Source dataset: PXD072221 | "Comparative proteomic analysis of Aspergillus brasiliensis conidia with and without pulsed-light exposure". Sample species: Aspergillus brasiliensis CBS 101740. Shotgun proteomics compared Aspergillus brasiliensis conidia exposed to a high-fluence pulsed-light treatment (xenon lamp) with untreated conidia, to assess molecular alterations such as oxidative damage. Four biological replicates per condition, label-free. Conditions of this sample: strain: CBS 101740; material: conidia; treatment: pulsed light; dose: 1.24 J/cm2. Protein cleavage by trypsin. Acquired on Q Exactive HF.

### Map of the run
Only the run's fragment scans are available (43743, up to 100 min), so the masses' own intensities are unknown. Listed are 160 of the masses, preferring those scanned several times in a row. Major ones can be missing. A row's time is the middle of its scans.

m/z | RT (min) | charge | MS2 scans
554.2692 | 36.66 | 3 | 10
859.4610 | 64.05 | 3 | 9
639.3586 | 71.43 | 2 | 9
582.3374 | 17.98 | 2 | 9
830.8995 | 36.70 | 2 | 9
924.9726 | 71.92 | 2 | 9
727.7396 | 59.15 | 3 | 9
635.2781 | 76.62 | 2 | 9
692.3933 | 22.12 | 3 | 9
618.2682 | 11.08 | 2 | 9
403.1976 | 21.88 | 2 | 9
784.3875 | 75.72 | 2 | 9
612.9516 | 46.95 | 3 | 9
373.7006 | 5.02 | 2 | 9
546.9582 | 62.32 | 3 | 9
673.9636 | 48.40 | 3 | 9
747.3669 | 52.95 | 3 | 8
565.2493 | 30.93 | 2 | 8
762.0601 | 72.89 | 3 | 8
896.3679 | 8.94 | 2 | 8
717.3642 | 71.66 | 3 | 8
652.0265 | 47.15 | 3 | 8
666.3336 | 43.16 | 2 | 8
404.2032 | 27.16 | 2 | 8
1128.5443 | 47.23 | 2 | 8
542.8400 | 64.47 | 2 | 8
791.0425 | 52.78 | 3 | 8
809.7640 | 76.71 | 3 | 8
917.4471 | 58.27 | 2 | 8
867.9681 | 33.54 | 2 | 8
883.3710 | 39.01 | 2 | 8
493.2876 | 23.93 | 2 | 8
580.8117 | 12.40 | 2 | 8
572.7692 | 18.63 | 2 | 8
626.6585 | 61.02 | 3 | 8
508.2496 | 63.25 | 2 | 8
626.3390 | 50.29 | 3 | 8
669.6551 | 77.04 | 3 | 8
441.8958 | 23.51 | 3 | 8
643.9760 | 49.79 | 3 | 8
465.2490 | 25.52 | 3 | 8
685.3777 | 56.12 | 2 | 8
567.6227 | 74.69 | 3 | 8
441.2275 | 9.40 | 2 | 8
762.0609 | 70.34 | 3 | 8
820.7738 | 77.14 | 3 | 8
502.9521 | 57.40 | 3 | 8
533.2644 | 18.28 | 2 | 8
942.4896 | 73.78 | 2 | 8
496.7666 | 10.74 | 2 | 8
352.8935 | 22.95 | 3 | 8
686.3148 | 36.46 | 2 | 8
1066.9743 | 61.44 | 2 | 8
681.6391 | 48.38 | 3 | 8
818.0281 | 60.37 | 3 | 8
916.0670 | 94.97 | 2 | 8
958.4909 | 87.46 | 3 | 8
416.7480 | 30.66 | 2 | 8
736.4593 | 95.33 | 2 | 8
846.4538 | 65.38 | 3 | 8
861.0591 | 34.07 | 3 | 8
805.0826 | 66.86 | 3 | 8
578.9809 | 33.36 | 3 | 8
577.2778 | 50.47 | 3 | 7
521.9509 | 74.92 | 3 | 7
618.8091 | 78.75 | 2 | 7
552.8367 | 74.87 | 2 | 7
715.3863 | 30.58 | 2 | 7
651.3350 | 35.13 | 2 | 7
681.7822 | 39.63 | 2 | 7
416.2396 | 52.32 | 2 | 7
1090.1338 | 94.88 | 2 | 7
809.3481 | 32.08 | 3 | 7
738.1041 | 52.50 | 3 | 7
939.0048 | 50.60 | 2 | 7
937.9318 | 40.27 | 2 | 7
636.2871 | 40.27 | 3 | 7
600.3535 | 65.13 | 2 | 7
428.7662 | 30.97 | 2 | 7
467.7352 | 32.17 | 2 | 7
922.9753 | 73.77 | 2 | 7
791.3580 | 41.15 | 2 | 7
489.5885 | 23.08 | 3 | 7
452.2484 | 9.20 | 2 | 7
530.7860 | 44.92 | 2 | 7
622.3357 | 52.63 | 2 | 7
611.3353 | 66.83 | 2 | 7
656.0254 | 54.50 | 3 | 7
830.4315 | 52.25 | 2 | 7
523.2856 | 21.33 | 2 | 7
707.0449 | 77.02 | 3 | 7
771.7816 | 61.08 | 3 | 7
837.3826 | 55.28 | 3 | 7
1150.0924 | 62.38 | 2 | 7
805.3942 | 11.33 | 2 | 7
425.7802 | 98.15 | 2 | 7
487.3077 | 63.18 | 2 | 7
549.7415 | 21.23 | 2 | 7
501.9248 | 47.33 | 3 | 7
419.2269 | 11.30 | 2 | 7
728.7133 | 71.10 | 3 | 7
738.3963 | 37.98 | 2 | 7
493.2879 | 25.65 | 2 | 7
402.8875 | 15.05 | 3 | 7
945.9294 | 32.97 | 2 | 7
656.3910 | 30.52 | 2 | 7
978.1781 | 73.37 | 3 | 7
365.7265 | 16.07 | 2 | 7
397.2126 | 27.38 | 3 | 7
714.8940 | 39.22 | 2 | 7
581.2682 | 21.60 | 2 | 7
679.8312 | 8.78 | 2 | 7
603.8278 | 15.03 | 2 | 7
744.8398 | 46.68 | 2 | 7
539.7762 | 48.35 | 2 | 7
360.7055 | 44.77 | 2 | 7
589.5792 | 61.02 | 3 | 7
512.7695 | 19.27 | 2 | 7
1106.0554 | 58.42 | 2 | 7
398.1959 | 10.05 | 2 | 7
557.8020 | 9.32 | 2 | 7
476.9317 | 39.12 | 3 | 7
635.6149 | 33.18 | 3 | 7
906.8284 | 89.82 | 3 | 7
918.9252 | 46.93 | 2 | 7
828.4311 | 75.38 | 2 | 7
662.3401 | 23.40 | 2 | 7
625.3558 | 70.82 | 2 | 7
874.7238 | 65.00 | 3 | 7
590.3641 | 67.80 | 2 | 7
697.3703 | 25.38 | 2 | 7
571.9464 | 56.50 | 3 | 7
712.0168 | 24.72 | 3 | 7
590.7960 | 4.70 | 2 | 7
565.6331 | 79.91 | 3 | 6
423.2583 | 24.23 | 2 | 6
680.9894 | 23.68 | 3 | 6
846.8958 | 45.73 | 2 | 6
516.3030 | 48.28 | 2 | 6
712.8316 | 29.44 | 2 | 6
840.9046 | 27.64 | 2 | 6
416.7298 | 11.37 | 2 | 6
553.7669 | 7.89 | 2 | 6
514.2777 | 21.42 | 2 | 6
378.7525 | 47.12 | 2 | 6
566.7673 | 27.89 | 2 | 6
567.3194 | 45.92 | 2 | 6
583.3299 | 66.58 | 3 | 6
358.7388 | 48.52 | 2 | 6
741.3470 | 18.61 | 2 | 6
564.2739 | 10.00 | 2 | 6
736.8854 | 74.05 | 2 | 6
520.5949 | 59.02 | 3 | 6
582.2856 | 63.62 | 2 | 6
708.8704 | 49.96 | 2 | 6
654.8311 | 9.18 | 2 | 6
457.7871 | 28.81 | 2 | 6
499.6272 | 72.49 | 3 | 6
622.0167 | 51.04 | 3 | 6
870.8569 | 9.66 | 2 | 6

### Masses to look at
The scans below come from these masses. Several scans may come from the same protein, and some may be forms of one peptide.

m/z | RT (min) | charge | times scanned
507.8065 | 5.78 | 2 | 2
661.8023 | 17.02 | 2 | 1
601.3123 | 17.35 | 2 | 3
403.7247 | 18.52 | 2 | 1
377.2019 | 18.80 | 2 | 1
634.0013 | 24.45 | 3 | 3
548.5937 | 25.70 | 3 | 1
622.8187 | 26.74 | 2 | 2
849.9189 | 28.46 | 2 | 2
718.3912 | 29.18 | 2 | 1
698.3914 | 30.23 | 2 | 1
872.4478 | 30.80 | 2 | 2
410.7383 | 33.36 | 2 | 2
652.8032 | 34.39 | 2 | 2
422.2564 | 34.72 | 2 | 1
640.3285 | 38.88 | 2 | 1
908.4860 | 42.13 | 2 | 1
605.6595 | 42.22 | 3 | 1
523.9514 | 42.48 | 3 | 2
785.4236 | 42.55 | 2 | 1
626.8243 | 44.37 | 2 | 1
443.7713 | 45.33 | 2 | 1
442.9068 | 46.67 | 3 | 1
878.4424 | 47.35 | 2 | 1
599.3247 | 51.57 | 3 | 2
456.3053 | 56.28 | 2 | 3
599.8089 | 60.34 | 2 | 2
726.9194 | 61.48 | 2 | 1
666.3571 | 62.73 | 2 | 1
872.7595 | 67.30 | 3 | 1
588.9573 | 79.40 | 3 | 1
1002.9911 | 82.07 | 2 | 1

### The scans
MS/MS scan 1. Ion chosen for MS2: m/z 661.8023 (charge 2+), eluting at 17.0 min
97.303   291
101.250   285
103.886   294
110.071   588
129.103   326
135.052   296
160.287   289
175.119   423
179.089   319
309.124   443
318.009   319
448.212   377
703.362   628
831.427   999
Fragment matches: y1 (175.119); y4 (448.212); y7 (703.362); y9 (831.427)
First choice: EGGTM(ox)GAAALGTDR
Reliability: 90%
Other contenders: none in contention

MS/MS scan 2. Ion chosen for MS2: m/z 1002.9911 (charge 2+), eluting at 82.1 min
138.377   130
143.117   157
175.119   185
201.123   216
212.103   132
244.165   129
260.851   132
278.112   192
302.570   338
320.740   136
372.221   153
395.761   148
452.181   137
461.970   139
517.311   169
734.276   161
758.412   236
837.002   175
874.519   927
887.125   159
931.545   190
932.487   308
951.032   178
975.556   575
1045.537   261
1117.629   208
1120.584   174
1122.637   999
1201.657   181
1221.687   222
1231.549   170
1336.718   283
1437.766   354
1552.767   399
Fragment matches: y1 (175.119); internal NY (278.112); y3-17 (372.221); b4 (452.181); y4 (517.311); y7 (874.519); y8 (975.556); y9 (1122.637); y10 (1221.687); y11 (1336.718); y12 (1437.766)
First choice: SSNYDTDVFTPIFQTIR via the M+1 peak
Reliability: 99%
Other contenders: none in contention

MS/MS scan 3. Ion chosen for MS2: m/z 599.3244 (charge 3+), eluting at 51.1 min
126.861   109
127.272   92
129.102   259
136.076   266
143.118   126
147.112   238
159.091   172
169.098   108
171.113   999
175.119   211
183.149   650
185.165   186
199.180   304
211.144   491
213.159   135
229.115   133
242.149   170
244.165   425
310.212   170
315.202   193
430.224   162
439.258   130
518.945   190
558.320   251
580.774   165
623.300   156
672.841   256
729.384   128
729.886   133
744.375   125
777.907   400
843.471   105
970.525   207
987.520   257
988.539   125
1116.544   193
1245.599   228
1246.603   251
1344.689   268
Fragment matches: y1-18 (129.102); a2 (143.118); y1 (147.112); Imm-W (159.091); internal AP (169.098); b2 (171.113); internal PL-28 (183.149); internal LV-28 (185.165); internal PL (211.144); internal LV (213.159); internal VE (229.115); b3 (242.149); y2 (244.165); internal PLV (310.212); y3 (315.202); y4 (430.224); y14^3 (518.945); y5 (558.320); y11^2 (623.300); y12^2 (672.841); y13^2 (729.384); y13^2 iso1 (729.886); y14^2 (777.907); y7 (843.471); y9 (987.520); y11 (1245.599); y11 iso1 (1246.603); y12 (1344.689)
First choice: IGAPLVEEGSWVKDAPK
Reliability: 99%
Other contenders: none in contention

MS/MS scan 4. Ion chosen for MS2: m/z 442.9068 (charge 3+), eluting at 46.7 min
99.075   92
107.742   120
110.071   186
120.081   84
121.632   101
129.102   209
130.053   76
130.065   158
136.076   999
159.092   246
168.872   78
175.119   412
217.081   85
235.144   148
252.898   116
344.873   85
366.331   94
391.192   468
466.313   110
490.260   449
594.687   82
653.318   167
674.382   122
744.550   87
Fragment matches: Imm-F (120.081); Imm-Y (136.076); y1 (175.119); internal SE (217.081); y3 (391.192); y4 (490.260); y5 (653.318); b6 (674.382)
First choice: KFLDGLYVSER
Reliability: 90%
Other contenders: none in contention

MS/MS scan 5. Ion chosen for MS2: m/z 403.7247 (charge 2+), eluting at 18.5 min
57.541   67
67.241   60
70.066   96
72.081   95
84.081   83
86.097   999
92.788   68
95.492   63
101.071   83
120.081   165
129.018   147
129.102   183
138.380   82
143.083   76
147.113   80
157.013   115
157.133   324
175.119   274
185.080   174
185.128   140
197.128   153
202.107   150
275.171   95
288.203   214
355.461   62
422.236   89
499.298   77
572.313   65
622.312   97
Fragment matches: Imm-K-17 (84.081); Imm-L/I (86.097); Imm-Q (101.071); Imm-F (120.081); y1-18 (129.102); y1 (147.113); a2 (157.133); b2 (185.128); y2 (275.171); y3 (422.236); y5 (622.312)
First choice: LAAEFQK
Reliability: 65%
Other contenders: none in contention

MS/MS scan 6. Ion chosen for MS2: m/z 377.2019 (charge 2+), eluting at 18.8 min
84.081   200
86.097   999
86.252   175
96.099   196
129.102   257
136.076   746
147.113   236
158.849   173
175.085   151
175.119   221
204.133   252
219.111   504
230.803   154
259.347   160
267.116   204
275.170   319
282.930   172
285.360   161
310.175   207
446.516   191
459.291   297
Fragment matches: Imm-K-17 (84.081); Imm-L/I (86.097); y1-18 (129.102); Imm-Y (136.076); y1 (147.113); y2 (204.133); a2 (267.116); y3 (275.170); y5 (459.291)
First choice: YMAIAGK
Reliability: 95%
Other contenders: none in contention

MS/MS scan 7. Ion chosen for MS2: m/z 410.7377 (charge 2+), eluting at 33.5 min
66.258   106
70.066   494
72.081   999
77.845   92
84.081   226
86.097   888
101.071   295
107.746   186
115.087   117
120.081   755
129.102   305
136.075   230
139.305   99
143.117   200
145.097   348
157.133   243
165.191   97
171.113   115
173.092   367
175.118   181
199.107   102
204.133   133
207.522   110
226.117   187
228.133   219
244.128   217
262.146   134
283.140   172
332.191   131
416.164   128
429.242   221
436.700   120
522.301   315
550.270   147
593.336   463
Fragment matches: Imm-V (72.081); Imm-L/I (86.097); a2 (101.071); Imm-F (120.081); internal AV-28 (143.117); internal AV (171.113); y1 (175.118); b3 (228.133); y2 (262.146); y4 (522.301); y5 (593.336)
First choice: GAVAFISR
Reliability: 45%
Other contenders: none in contention

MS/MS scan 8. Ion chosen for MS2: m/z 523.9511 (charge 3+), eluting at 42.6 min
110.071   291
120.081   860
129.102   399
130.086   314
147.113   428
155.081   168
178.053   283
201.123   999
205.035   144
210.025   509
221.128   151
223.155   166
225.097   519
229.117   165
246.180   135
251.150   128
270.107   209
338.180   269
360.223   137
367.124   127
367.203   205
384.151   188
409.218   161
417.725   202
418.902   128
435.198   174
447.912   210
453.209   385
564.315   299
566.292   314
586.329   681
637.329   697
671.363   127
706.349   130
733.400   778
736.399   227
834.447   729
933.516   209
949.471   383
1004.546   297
Fragment matches: Imm-H (110.071); Imm-F (120.081); y1-18 (129.102); y1-17 (130.086); y1 (147.113); a2 (201.123); internal HI-28 (223.155); internal SH (225.097); b2 (229.117); internal HI (251.150); internal LSH (338.180); y6^2 (367.203); y7-17^2 (409.218); y7^2 (417.725); y11^3 (418.902); b4-18 (435.198); y12^3 (447.912); b4 (453.209); b5 (566.292); y5 (586.329); b6 (637.329); y12^2 (671.363); y6 (733.400); b7 (736.399); y7 (834.447); y8 (933.516); y9 (1004.546)
First choice: DLSHIAVTFGRPEK
Reliability: 99%
Other contenders: none in contention

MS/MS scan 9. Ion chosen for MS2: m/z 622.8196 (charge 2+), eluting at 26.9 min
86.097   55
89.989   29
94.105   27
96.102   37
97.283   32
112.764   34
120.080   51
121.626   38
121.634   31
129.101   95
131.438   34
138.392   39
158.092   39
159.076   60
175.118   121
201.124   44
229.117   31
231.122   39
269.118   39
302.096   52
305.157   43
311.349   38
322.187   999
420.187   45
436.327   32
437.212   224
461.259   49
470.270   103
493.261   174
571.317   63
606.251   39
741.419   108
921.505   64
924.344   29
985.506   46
Fragment matches: Imm-L/I (86.097); y1-17 (158.092); b2 (159.076); y1 (175.118); y9-64^2 (461.259); y4 (470.270); y9^2 (493.261); y5 (571.317); y7 (741.419); y9-64 (921.505); y9 (985.506)
First choice: SATPM(ox)GLTPPTR
Reliability: 99%
Other contenders: none in contention

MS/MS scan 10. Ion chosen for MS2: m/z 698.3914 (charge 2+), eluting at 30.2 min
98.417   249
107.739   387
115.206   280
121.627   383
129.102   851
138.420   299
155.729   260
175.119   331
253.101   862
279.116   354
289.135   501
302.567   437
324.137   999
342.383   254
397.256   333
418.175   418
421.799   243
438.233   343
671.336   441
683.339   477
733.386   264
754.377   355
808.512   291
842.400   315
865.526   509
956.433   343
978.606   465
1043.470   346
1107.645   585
Fragment matches: y1-18 (129.102); b2 (289.135); y3 (397.256); b3 (418.175); y7 (808.512); y8 (865.526); y9 (978.606); y10 (1107.645)
First choice: C(cam)KELGINALHIK
Reliability: 90%
Other contenders: none in contention

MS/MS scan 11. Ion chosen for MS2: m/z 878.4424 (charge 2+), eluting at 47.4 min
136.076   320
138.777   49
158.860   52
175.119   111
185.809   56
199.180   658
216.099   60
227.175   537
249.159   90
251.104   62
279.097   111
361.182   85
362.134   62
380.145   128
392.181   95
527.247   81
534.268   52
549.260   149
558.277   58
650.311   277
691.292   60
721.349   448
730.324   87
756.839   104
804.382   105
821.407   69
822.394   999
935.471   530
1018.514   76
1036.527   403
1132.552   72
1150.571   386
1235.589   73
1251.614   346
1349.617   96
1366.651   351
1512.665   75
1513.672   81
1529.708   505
Fragment matches: Imm-Y (136.076); y1 (175.119); a2 (199.180); internal TN (216.099); b2 (227.175); internal YD-28 (251.104); internal YD (279.097); y3 (361.182); internal YDT-18 (362.134); internal YDT (380.145); internal LYD (392.181); y5 (549.260); y6 (650.311); y7 (721.349); y14-17^2 (756.839); b7-17 (804.382); b7 (821.407); y8 (822.394); y9 (935.471); b9-17 (1018.514); y10 (1036.527); y11-18 (1132.552); y11 (1150.571); y12 (1251.614); y13-17 (1349.617); y13 (1366.651); y14-17 (1512.665); y14-17 iso1 (1513.672); y14 (1529.708)
First choice: ILYDTNTLTATSTGER
Reliability: 99%
Other contenders: none in contention

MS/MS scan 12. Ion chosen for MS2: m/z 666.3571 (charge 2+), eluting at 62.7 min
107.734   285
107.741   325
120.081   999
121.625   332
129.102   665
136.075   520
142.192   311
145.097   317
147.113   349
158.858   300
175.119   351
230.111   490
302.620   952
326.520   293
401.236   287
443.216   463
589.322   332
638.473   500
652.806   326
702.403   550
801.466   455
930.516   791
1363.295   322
Fragment matches: y1-18 (129.102); a2 (145.097); y1 (147.113); y7^2 (401.236); internal VLDD (443.216); y5 (589.322); y6 (702.403); y7 (801.466); y8 (930.516)
First choice: ATTQEVLDDVLK
Reliability: 90%
Other contenders: none in contention

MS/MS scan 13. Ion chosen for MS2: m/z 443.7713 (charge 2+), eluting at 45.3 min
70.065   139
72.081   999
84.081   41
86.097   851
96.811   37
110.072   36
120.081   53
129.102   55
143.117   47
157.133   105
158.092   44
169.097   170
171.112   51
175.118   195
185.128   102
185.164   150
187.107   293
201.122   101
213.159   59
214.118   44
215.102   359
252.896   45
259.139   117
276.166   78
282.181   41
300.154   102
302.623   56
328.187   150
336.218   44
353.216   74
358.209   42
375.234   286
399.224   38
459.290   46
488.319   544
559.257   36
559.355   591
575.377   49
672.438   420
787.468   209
Fragment matches: Imm-V (72.081); Imm-L/I (86.097); internal LA-28 (157.133); y1-17 (158.092); y1 (175.118); internal LA (185.128); internal LV-28 (185.164); a2 (187.107); internal VT (201.122); internal LV (213.159); b2 (215.102); y2-17 (259.139); y2 (276.166); internal DLA (300.154); b3 (328.187); y3-17 (358.209); y3 (375.234); b4 (399.224); y4 (488.319); y5 (559.355); y6 (672.438); y7 (787.468)
First choice: VDLALVTR
Reliability: 99%
Other contenders: none in contention

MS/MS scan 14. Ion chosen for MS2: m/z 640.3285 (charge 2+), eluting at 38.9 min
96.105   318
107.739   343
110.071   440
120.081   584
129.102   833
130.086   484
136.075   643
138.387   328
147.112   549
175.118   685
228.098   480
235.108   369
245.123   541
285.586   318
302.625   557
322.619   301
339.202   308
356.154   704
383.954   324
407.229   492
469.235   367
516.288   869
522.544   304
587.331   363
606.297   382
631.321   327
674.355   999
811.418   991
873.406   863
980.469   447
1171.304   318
Fragment matches: Imm-H (110.071); Imm-F (120.081); y1 (175.118); b2 (228.098); b3 (356.154); b4 (469.235); y4 (516.288); y5 (587.331); b5 (606.297); precursor-18^2 (631.321); y6 (674.355); y7 (811.418)
First choice: (ac)-ANQLHSAPPFR
Reliability: 99%
Other contenders: none in contention

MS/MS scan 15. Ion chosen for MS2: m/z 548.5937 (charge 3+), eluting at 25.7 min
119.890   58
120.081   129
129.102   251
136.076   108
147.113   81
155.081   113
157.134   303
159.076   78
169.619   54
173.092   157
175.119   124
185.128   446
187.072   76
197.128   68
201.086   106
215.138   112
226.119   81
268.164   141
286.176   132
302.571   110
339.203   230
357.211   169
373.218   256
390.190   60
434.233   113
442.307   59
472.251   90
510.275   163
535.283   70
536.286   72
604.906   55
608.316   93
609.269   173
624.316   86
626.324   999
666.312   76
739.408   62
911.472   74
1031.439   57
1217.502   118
Fragment matches: Imm-Y (136.076); a2 (157.134); y1 (175.119); b2 (185.128); a3 (286.176); y3 (373.218); y4 (510.275); y10^2 (609.269); y5 (624.316); y8 (1031.439); y10 (1217.502)
First choice: IAELGEDEYNHPTR
Reliability: 99%
Other contenders: none in contention
Probable second peptide in the scan: LATAIPGPNNK (2+), giving y1 (147.113); b4 (357.211); y4 (472.251); y6 (626.324); y7 (739.408)

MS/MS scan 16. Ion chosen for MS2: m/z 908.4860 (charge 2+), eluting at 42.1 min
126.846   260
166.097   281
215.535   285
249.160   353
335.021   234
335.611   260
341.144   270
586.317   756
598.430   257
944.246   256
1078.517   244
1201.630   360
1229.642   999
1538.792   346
Fragment matches: a2 (249.160); internal PEN (341.144); y5 (586.317); b10 (1229.642); y13 (1538.792)
First choice: YIQSEERLPIPENVK via the M+1 peak
Reliability: 60%
Other contenders: none in contention

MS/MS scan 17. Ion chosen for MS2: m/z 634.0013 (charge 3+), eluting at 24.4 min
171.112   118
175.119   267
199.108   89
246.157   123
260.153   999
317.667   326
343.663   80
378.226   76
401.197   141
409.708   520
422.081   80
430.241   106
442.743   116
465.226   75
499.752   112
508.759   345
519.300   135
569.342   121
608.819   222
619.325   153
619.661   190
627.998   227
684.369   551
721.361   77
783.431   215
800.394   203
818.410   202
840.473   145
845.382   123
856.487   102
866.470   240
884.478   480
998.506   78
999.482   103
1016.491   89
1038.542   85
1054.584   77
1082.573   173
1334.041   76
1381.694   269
Fragment matches: b2 (171.112); y1 (175.119); internal TP (199.108); y4^2 (260.153); y5^2 (317.667); y7-17^2 (401.197); y7^2 (409.708); b8^2 (442.743); y9-18^2 (499.752); y9^2 (508.759); y4 (519.300); b5 (569.342); y11^2 (608.819); precursor-18^3 (627.998); b6 (684.369); y6 (721.361); b7 (783.431); y7-18 (800.394); y7 (818.410); a8 (856.487); b8-18 (866.470); b8 (884.478); y9-18 (998.506); y9-17 (999.482); a10 (1054.584); b10 (1082.573); b13 (1381.694)
First choice: IGRIEDVTPTPSDSTRR
Reliability: 99%
Other contenders: none in contention

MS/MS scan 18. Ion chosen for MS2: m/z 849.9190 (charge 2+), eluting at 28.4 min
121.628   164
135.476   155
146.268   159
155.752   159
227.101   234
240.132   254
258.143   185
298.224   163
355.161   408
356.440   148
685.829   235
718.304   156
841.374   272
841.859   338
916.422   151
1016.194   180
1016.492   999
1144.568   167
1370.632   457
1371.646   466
Fragment matches: internal PE (227.101); b3-18 (240.132); b3 (258.143); internal PEQ (355.161); y12^2 (685.829); y9 (1016.492); y10 (1144.568); y12 (1370.632); y12 iso1 (1371.646)
First choice: ISGAPEQPTENSELAR
Reliability: 90%
Other contenders: none in contention

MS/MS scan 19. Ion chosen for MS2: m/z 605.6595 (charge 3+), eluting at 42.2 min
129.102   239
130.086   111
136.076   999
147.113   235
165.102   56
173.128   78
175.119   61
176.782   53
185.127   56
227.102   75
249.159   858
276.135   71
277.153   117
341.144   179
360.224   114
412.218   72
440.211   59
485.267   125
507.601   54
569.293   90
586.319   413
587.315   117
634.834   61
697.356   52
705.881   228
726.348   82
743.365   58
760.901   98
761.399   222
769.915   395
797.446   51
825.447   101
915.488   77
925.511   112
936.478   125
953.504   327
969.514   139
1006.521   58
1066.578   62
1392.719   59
Fragment matches: y1-18 (129.102); y1-17 (130.086); Imm-Y (136.076); y1 (147.113); internal PE (227.102); a2 (249.159); b2 (277.153); internal PEN (341.144); y3 (360.224); internal PENV (440.211); y5-17 (569.293); y5 (586.319); y12^2 (705.881); y13-18^2 (760.901); y13-17^2 (761.399); y13^2 (769.915)
First choice: YIQSEERLPIPENVK
Reliability: 90%
Other contenders: none in contention

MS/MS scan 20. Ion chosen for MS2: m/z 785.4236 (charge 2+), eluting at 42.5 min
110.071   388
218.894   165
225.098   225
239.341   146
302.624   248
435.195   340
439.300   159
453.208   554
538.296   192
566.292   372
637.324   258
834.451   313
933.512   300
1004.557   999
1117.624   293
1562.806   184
The same neutral mass as scan 8, at another charge and at about the same time. Recurring here: scan 8's b4, b5, b6, y7, y8 and y9.
Fragment matches: Imm-H (110.071); internal SH (225.098); b4-18 (435.195); b4 (453.208); a5 (538.296); b5 (566.292); b6 (637.324); y7 (834.451); y8 (933.512); y9 (1004.557); y10 (1117.624)
First choice: DLSHIAVTFGRPEK
Reliability: 90%
Other contenders: none in contention

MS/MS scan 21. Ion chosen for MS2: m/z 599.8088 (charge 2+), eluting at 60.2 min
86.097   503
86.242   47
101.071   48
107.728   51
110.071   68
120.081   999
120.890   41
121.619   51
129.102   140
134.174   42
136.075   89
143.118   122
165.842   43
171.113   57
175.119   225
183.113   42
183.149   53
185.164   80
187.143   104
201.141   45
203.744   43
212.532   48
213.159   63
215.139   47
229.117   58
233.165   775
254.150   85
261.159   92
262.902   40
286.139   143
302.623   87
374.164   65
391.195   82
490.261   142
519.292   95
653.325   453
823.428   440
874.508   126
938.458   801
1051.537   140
Relative to scan 4, the neutral mass is about 128.10 Da lighter. The peaks in common include that scan's y1, y3, y4 and y5.
Fragment matches: Imm-L/I (86.097); Imm-F (120.081); Imm-Y (136.075); internal GL-28 (143.118); internal GL (171.113); y1 (175.119); internal LD (229.117); a2 (233.165); b2 (261.159); internal LDG (286.139); y3-17 (374.164); y3 (391.195); y4 (490.261); y5 (653.325); y7 (823.428); y8 (938.458); y9 (1051.537)
First choice: FLDGLYVSER
Reliability: 99%
Other contenders: none in contention

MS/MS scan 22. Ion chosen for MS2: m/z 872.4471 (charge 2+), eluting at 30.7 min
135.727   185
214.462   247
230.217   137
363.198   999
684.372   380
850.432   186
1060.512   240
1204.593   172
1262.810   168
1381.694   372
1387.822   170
Against scan 17, this peptide measures about 156.10 Da lighter. Recurring here: scan 17's b6 and b13. Shifted by that mass: that scan's y4 to 363.198 (y3 here).
Fragment matches: y3 (363.198); b6 (684.372); y10 (1060.512); b13 (1381.694)
First choice: IGRIEDVTPTPSDSTR
Reliability: 60%
Other contenders: none in contention

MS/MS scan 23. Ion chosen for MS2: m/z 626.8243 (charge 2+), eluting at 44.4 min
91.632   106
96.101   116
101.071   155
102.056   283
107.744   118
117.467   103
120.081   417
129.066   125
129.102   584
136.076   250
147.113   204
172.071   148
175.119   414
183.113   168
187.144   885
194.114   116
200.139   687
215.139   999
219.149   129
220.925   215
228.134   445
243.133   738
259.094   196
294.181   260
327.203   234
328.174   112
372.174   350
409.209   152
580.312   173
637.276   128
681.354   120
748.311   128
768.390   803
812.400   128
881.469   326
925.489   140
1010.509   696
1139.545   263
Fragment matches: Imm-E (102.056); Imm-Y (136.076); y1 (175.119); a2 (215.139); b2 (243.133); internal EE (259.094); b3 (372.174); y4 (580.312); y5 (681.354); y6 (768.390); y7 (881.469); y8 (1010.509); y9 (1139.545)
First choice: IEEISTEYIR
Reliability: 99%
Other contenders: none in contention

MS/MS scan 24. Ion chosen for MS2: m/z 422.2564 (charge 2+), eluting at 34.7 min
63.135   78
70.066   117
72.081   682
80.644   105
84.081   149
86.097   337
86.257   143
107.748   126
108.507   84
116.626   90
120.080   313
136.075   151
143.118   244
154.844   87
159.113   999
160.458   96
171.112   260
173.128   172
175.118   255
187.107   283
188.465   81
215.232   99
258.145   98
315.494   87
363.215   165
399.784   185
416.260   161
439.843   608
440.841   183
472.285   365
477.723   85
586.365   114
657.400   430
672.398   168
Fragment matches: Imm-V (72.081); Imm-L/I (86.097); internal VA-28 (143.118); a2 (159.113); internal VA (171.112); y1 (175.118); b2 (187.107); b3 (258.145); y4 (416.260); y6 (586.365); y7 (657.400)
First choice: SVAGIAGLR
Reliability: 95%
Other contenders: none in contention

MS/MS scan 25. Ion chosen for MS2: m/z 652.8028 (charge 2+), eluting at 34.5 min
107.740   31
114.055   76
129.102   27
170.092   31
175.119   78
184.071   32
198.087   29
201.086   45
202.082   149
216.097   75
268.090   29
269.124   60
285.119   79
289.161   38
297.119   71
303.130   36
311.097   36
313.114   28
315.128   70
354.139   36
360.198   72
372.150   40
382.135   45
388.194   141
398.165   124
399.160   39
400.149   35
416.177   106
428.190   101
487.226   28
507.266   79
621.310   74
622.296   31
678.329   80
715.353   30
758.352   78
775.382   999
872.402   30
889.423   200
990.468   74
Fragment matches: b1 (114.055); y1 (175.119); internal SN-18 (184.071); internal NT-18 (198.087); b2 (201.086); internal SN (202.082); internal NT (216.097); internal NPG (269.124); internal SNT-18 (285.119); y2 (289.161); b3-18 (297.119); internal SNT (303.130); b3 (315.128); y3 (360.198); y7^2 (388.194); b4-18 (398.165); b4 (416.177); y9-17^2 (487.226); y4 (507.266); y5 (621.310); y6 (678.329); y7-17 (758.352); y7 (775.382); y8-17 (872.402); y8 (889.423); y9 (990.468)
First choice: (ac)-ASNTNPGNFANR
Reliability: 99%
Other contenders: none in contention

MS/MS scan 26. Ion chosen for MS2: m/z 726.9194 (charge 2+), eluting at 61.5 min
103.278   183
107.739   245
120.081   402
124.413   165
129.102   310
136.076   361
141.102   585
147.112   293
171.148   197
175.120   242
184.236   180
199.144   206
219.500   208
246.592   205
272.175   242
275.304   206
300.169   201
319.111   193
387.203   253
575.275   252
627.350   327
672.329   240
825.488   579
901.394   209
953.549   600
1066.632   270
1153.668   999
Fragment matches: internal VV-28 (171.148); y1 (175.120); internal VV (199.144); a2 (272.175); b2 (300.169); b3 (387.203); y5 (627.350); y7 (825.488); y8 (953.549); y9 (1066.632); y10 (1153.668)
First choice: IWSLQVVQQPVR
Reliability: 99%
Other contenders: none in contention

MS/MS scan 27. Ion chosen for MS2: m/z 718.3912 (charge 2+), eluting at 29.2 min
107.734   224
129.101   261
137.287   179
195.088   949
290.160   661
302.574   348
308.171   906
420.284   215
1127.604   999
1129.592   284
Fragment matches: y1-18 (129.101); b2 (195.088); b3-18 (290.160); b3 (308.171); y13 (1127.604)
First choice: HGIPGGGIATGAEGIK via the M+1 peak
Reliability: 60%
Other contenders: none in contention

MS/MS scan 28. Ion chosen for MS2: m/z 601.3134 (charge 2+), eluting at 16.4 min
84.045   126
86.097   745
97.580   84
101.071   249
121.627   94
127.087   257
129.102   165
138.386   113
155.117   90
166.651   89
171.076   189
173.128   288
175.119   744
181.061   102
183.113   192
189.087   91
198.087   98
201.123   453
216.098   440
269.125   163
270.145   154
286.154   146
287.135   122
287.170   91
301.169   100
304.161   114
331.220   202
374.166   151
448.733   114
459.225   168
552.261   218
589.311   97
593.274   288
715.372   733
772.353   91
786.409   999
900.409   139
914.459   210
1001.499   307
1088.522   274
Fragment matches: Imm-E-18 (84.045); Imm-L/I (86.097); Imm-Q (101.071); a2 (173.128); y1 (175.119); b2-18 (183.113); internal SQ-18 (198.087); b2 (201.123); internal SQ (216.098); b3-18 (270.145); y2-18 (286.154); y2-17 (287.135); y5^2 (301.169); y2 (304.161); internal SSQA (374.166); y8-18^2 (448.733); y6 (715.372); y7 (786.409); y8 (914.459); y9 (1001.499); y10 (1088.522)
First choice: LSSQANPSIER
Reliability: 99%
Other contenders: none in contention

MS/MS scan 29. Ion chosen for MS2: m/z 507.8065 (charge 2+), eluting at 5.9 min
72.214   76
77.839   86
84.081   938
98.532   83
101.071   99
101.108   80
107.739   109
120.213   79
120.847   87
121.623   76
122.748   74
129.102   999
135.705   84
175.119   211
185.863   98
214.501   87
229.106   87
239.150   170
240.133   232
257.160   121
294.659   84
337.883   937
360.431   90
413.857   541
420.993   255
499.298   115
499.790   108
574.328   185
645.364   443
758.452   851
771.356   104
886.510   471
Fragment matches: Imm-K-17 (84.081); Imm-Q (101.071); a1 (101.108); y1-18 (129.102); b2-18 (239.150); b2-17 (240.133); b2 (257.160); precursor-17^2 (499.298); y5 (574.328); y6 (645.364); y7 (758.452); y8 (886.510)
First choice: KQIAAEARK
Reliability: 99%
Other contenders: none in contention

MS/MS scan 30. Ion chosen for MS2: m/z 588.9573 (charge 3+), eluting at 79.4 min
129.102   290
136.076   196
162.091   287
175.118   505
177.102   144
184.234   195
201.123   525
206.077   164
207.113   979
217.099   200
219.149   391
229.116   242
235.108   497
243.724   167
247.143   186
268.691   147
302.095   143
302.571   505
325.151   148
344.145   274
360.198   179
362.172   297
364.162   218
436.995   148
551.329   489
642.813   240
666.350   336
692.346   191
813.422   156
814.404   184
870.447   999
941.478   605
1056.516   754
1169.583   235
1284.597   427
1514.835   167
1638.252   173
Fragment matches: y1 (175.118); internal DL-28 (201.123); a2 (207.113); b2-18 (217.099); internal FV-28 (219.149); internal DL (229.116); b2 (235.108); internal FV (247.143); internal DLD (344.145); internal FVD (362.172); b3-18 (364.162); y4 (551.329); y11^2 (642.813); y5 (666.350); y12^2 (692.346); y6 (813.422); y7 (870.447); y8 (941.478); y9 (1056.516); y10 (1169.583); y11 (1284.597)
First choice: FSFVDLDAGFDTFKR
Reliability: 99%
Other contenders: none in contention

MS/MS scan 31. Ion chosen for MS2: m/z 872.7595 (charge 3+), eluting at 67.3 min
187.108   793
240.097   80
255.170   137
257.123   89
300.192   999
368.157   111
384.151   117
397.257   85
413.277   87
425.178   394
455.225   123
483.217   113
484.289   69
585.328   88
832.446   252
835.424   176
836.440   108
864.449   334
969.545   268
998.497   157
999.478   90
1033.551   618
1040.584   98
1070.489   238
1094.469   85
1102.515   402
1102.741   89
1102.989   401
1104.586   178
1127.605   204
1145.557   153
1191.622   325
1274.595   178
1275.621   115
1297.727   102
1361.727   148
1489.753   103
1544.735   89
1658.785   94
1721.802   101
Fragment matches: b2 (187.108); b3 (300.192); y3 (397.257); b4 (413.277); y4 (484.289); y5 (585.328); y7 (835.424); y8 (998.497); y9 (1145.557); y10 (1274.595)
First choice: SVLLPGDN(deam)INSMVEFYSYTSHIK via the M+1 peak
Reliability: 45%
Other contenders: SVLLPGDNIN(deam)SMVEFYSYTSHIK via the M+1 peak [40%]

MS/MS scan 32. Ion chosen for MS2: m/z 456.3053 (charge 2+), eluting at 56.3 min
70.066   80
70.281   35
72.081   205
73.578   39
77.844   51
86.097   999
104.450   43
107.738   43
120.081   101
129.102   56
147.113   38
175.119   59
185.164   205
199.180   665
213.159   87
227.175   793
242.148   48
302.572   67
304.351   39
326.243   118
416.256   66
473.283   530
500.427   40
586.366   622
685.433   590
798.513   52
Fragment matches: Imm-V (72.081); Imm-L/I (86.097); y1 (175.119); internal LV-28 (185.164); a2 (199.180); internal LV (213.159); b2 (227.175); internal IGA (242.148); b3 (326.243); y4 (416.256); y5 (473.283); y6 (586.366); y7 (685.433); y8 (798.513)
First choice: ILVIGALGR
Reliability: 99%
Other contenders: none in contention

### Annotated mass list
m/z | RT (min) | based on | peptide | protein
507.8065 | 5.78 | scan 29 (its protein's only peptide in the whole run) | KQIAAEARK | Uncharacterized protein (A0A1L9UDC8) (rests on one peptide)
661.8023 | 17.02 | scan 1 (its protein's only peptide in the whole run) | EGGTM(ox)GAAALGTDR | Endoplasmic reticulum transmembrane protein (A0A1L9URI9) (rests on one peptide)
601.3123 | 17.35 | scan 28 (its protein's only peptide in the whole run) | LSSQANPSIER | Boletus edulis lectin (A0A1L9U7X8) (rests on one peptide)
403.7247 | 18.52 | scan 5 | LAAEFQK (uncertain) | ALA1, if the peptide is right
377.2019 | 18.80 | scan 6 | YMAIAGK | Uncharacterized protein (A0A1L9U1N3)
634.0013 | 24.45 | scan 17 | IGRIEDVTPTPSDSTRR | 40S ribosomal protein S14 (A0A1L9UWW5)
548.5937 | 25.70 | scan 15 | IAELGEDEYNHPTR | Peptide hydrolase (A0A1L9U9T4)
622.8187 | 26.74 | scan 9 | SATPM(ox)GLTPPTR | Peptide hydrolase (A0A1L9U9T4)
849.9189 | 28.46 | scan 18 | ISGAPEQPTENSELAR | MPN domain-containing protein (A0A1L9UMY9)
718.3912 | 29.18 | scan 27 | HGIPGGGIATGAEGIK via the M+1 peak (uncertain) | Peptide hydrolase (A0A1L9U9T4), if the peptide is right
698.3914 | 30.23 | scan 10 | C(cam)KELGINALHIK | 40S ribosomal protein S14 (A0A1L9UWW5)
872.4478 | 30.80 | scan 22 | IGRIEDVTPTPSDSTR (uncertain) | 40S ribosomal protein S14 (A0A1L9UWW5), if the peptide is right
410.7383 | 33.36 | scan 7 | GAVAFISR (only a guess) | Peptide hydrolase (A0A1L9U9T4), if the peptide is right
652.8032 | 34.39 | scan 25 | (ac)-ASNTNPGNFANR | Conidiation-specific protein 10 (A0A1L9USE4)
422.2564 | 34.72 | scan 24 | SVAGIAGLR | homoisocitrate dehydrogenase (A0A1L9UBG7)
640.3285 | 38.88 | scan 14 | (ac)-ANQLHSAPPFR | Cobalamin-independent methionine synthase MetE C-terminal/archaeal domain-containing protein (A0A1L9USW4)
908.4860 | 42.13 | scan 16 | YIQSEERLPIPENVK via the M+1 peak (uncertain) | Large ribosomal subunit protein uL6 alpha-beta domain-containing protein (A0A1L9UQW2), if the peptide is right
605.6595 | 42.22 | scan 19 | YIQSEERLPIPENVK | Large ribosomal subunit protein uL6 alpha-beta domain-containing protein (A0A1L9UQW2)
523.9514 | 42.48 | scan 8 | DLSHIAVTFGRPEK | Large ribosomal subunit protein uL6 alpha-beta domain-containing protein (A0A1L9UQW2)
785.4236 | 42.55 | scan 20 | DLSHIAVTFGRPEK | Large ribosomal subunit protein uL6 alpha-beta domain-containing protein (A0A1L9UQW2)
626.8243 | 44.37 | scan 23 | IEEISTEYIR | ALA1
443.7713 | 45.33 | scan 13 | VDLALVTR | Uncharacterized protein (A0A1L9U1N3)
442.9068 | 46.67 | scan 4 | KFLDGLYVSER | Large ribosomal subunit protein uL6 alpha-beta domain-containing protein (A0A1L9UQW2)
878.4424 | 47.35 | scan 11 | ILYDTNTLTATSTGER | Uncharacterized protein (A0A1L9U1N3)
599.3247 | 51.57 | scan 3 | IGAPLVEEGSWVKDAPK | Saccharopine dehydrogenase [NAD(+), L-lysine-forming] (A0A1L9UWK4)
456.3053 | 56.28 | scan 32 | ILVIGALGR | Saccharopine dehydrogenase [NAD(+), L-lysine-forming] (A0A1L9UWK4)
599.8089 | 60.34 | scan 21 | FLDGLYVSER | Large ribosomal subunit protein uL6 alpha-beta domain-containing protein (A0A1L9UQW2)
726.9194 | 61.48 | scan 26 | IWSLQVVQQPVR | Velvet complex subunit B (A0A1L9UTC7)
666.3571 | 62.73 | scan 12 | ATTQEVLDDVLK | homoisocitrate dehydrogenase (A0A1L9UBG7)
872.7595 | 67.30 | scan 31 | SVLLPGDN(deam)INSMVEFYSYTSHIK via the M+1 peak (uncertain) | Uncharacterized protein (A0A1L9U1N3)
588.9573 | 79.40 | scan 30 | FSFVDLDAGFDTFKR | homoisocitrate dehydrogenase (A0A1L9UBG7)
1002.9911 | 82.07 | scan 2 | SSNYDTDVFTPIFQTIR via the M+1 peak | ALA1

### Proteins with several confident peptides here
- Scans 2 and 23: 2 peptides of Alanine--tRNA ligase (ALA1, A0A1L9UII1). These scans cover residues 319-335 and 710-719 of its 1019 residues. Scan 5 may belong here too.
- Scans 3 and 32: 2 peptides of Saccharopine dehydrogenase [NAD(+), L-lysine-forming] (ASPBRDRAFT_51745, A0A1L9UWK4). These scans cover residues 54-70 and 196-204 of its 1033 residues.
- Scans 4, 8, 19, 20 and 21: 4 peptides of Large ribosomal subunit protein uL6 alpha-beta domain-containing protein (ASPBRDRAFT_41871, A0A1L9UQW2). These scans cover residues 3-17, 37-50 and 176-186 of its 192 residues. Scan 16 may belong here too.
- Scans 6, 11, 13 and 31: 4 peptides of Uncharacterized protein (ASPBRDRAFT_201675, A0A1L9U1N3). These scans cover residues 100-107, 313-328, 409-431 and 947-953 of its 1143 residues.
- Scans 9 and 15: 2 peptides of Peptide hydrolase (ASPBRDRAFT_33045, A0A1L9U9T4). These scans cover residues 67-80 and 133-144 of its 507 residues. Scans 7 and 27 may belong here too.
- Scans 10 and 17: 2 peptides of 40S ribosomal protein S14 (ASPBRDRAFT_38605, A0A1L9UWW5). These scans cover residues 39-50 and 80-96 of its 105 residues. Scan 22 may belong here too.
- Scans 12, 24 and 30: 3 peptides of homoisocitrate dehydrogenase (ASPBRDRAFT_32760, A0A1L9UBG7). These scans cover residues 41-55, 180-188 and 348-359 of its 361 residues.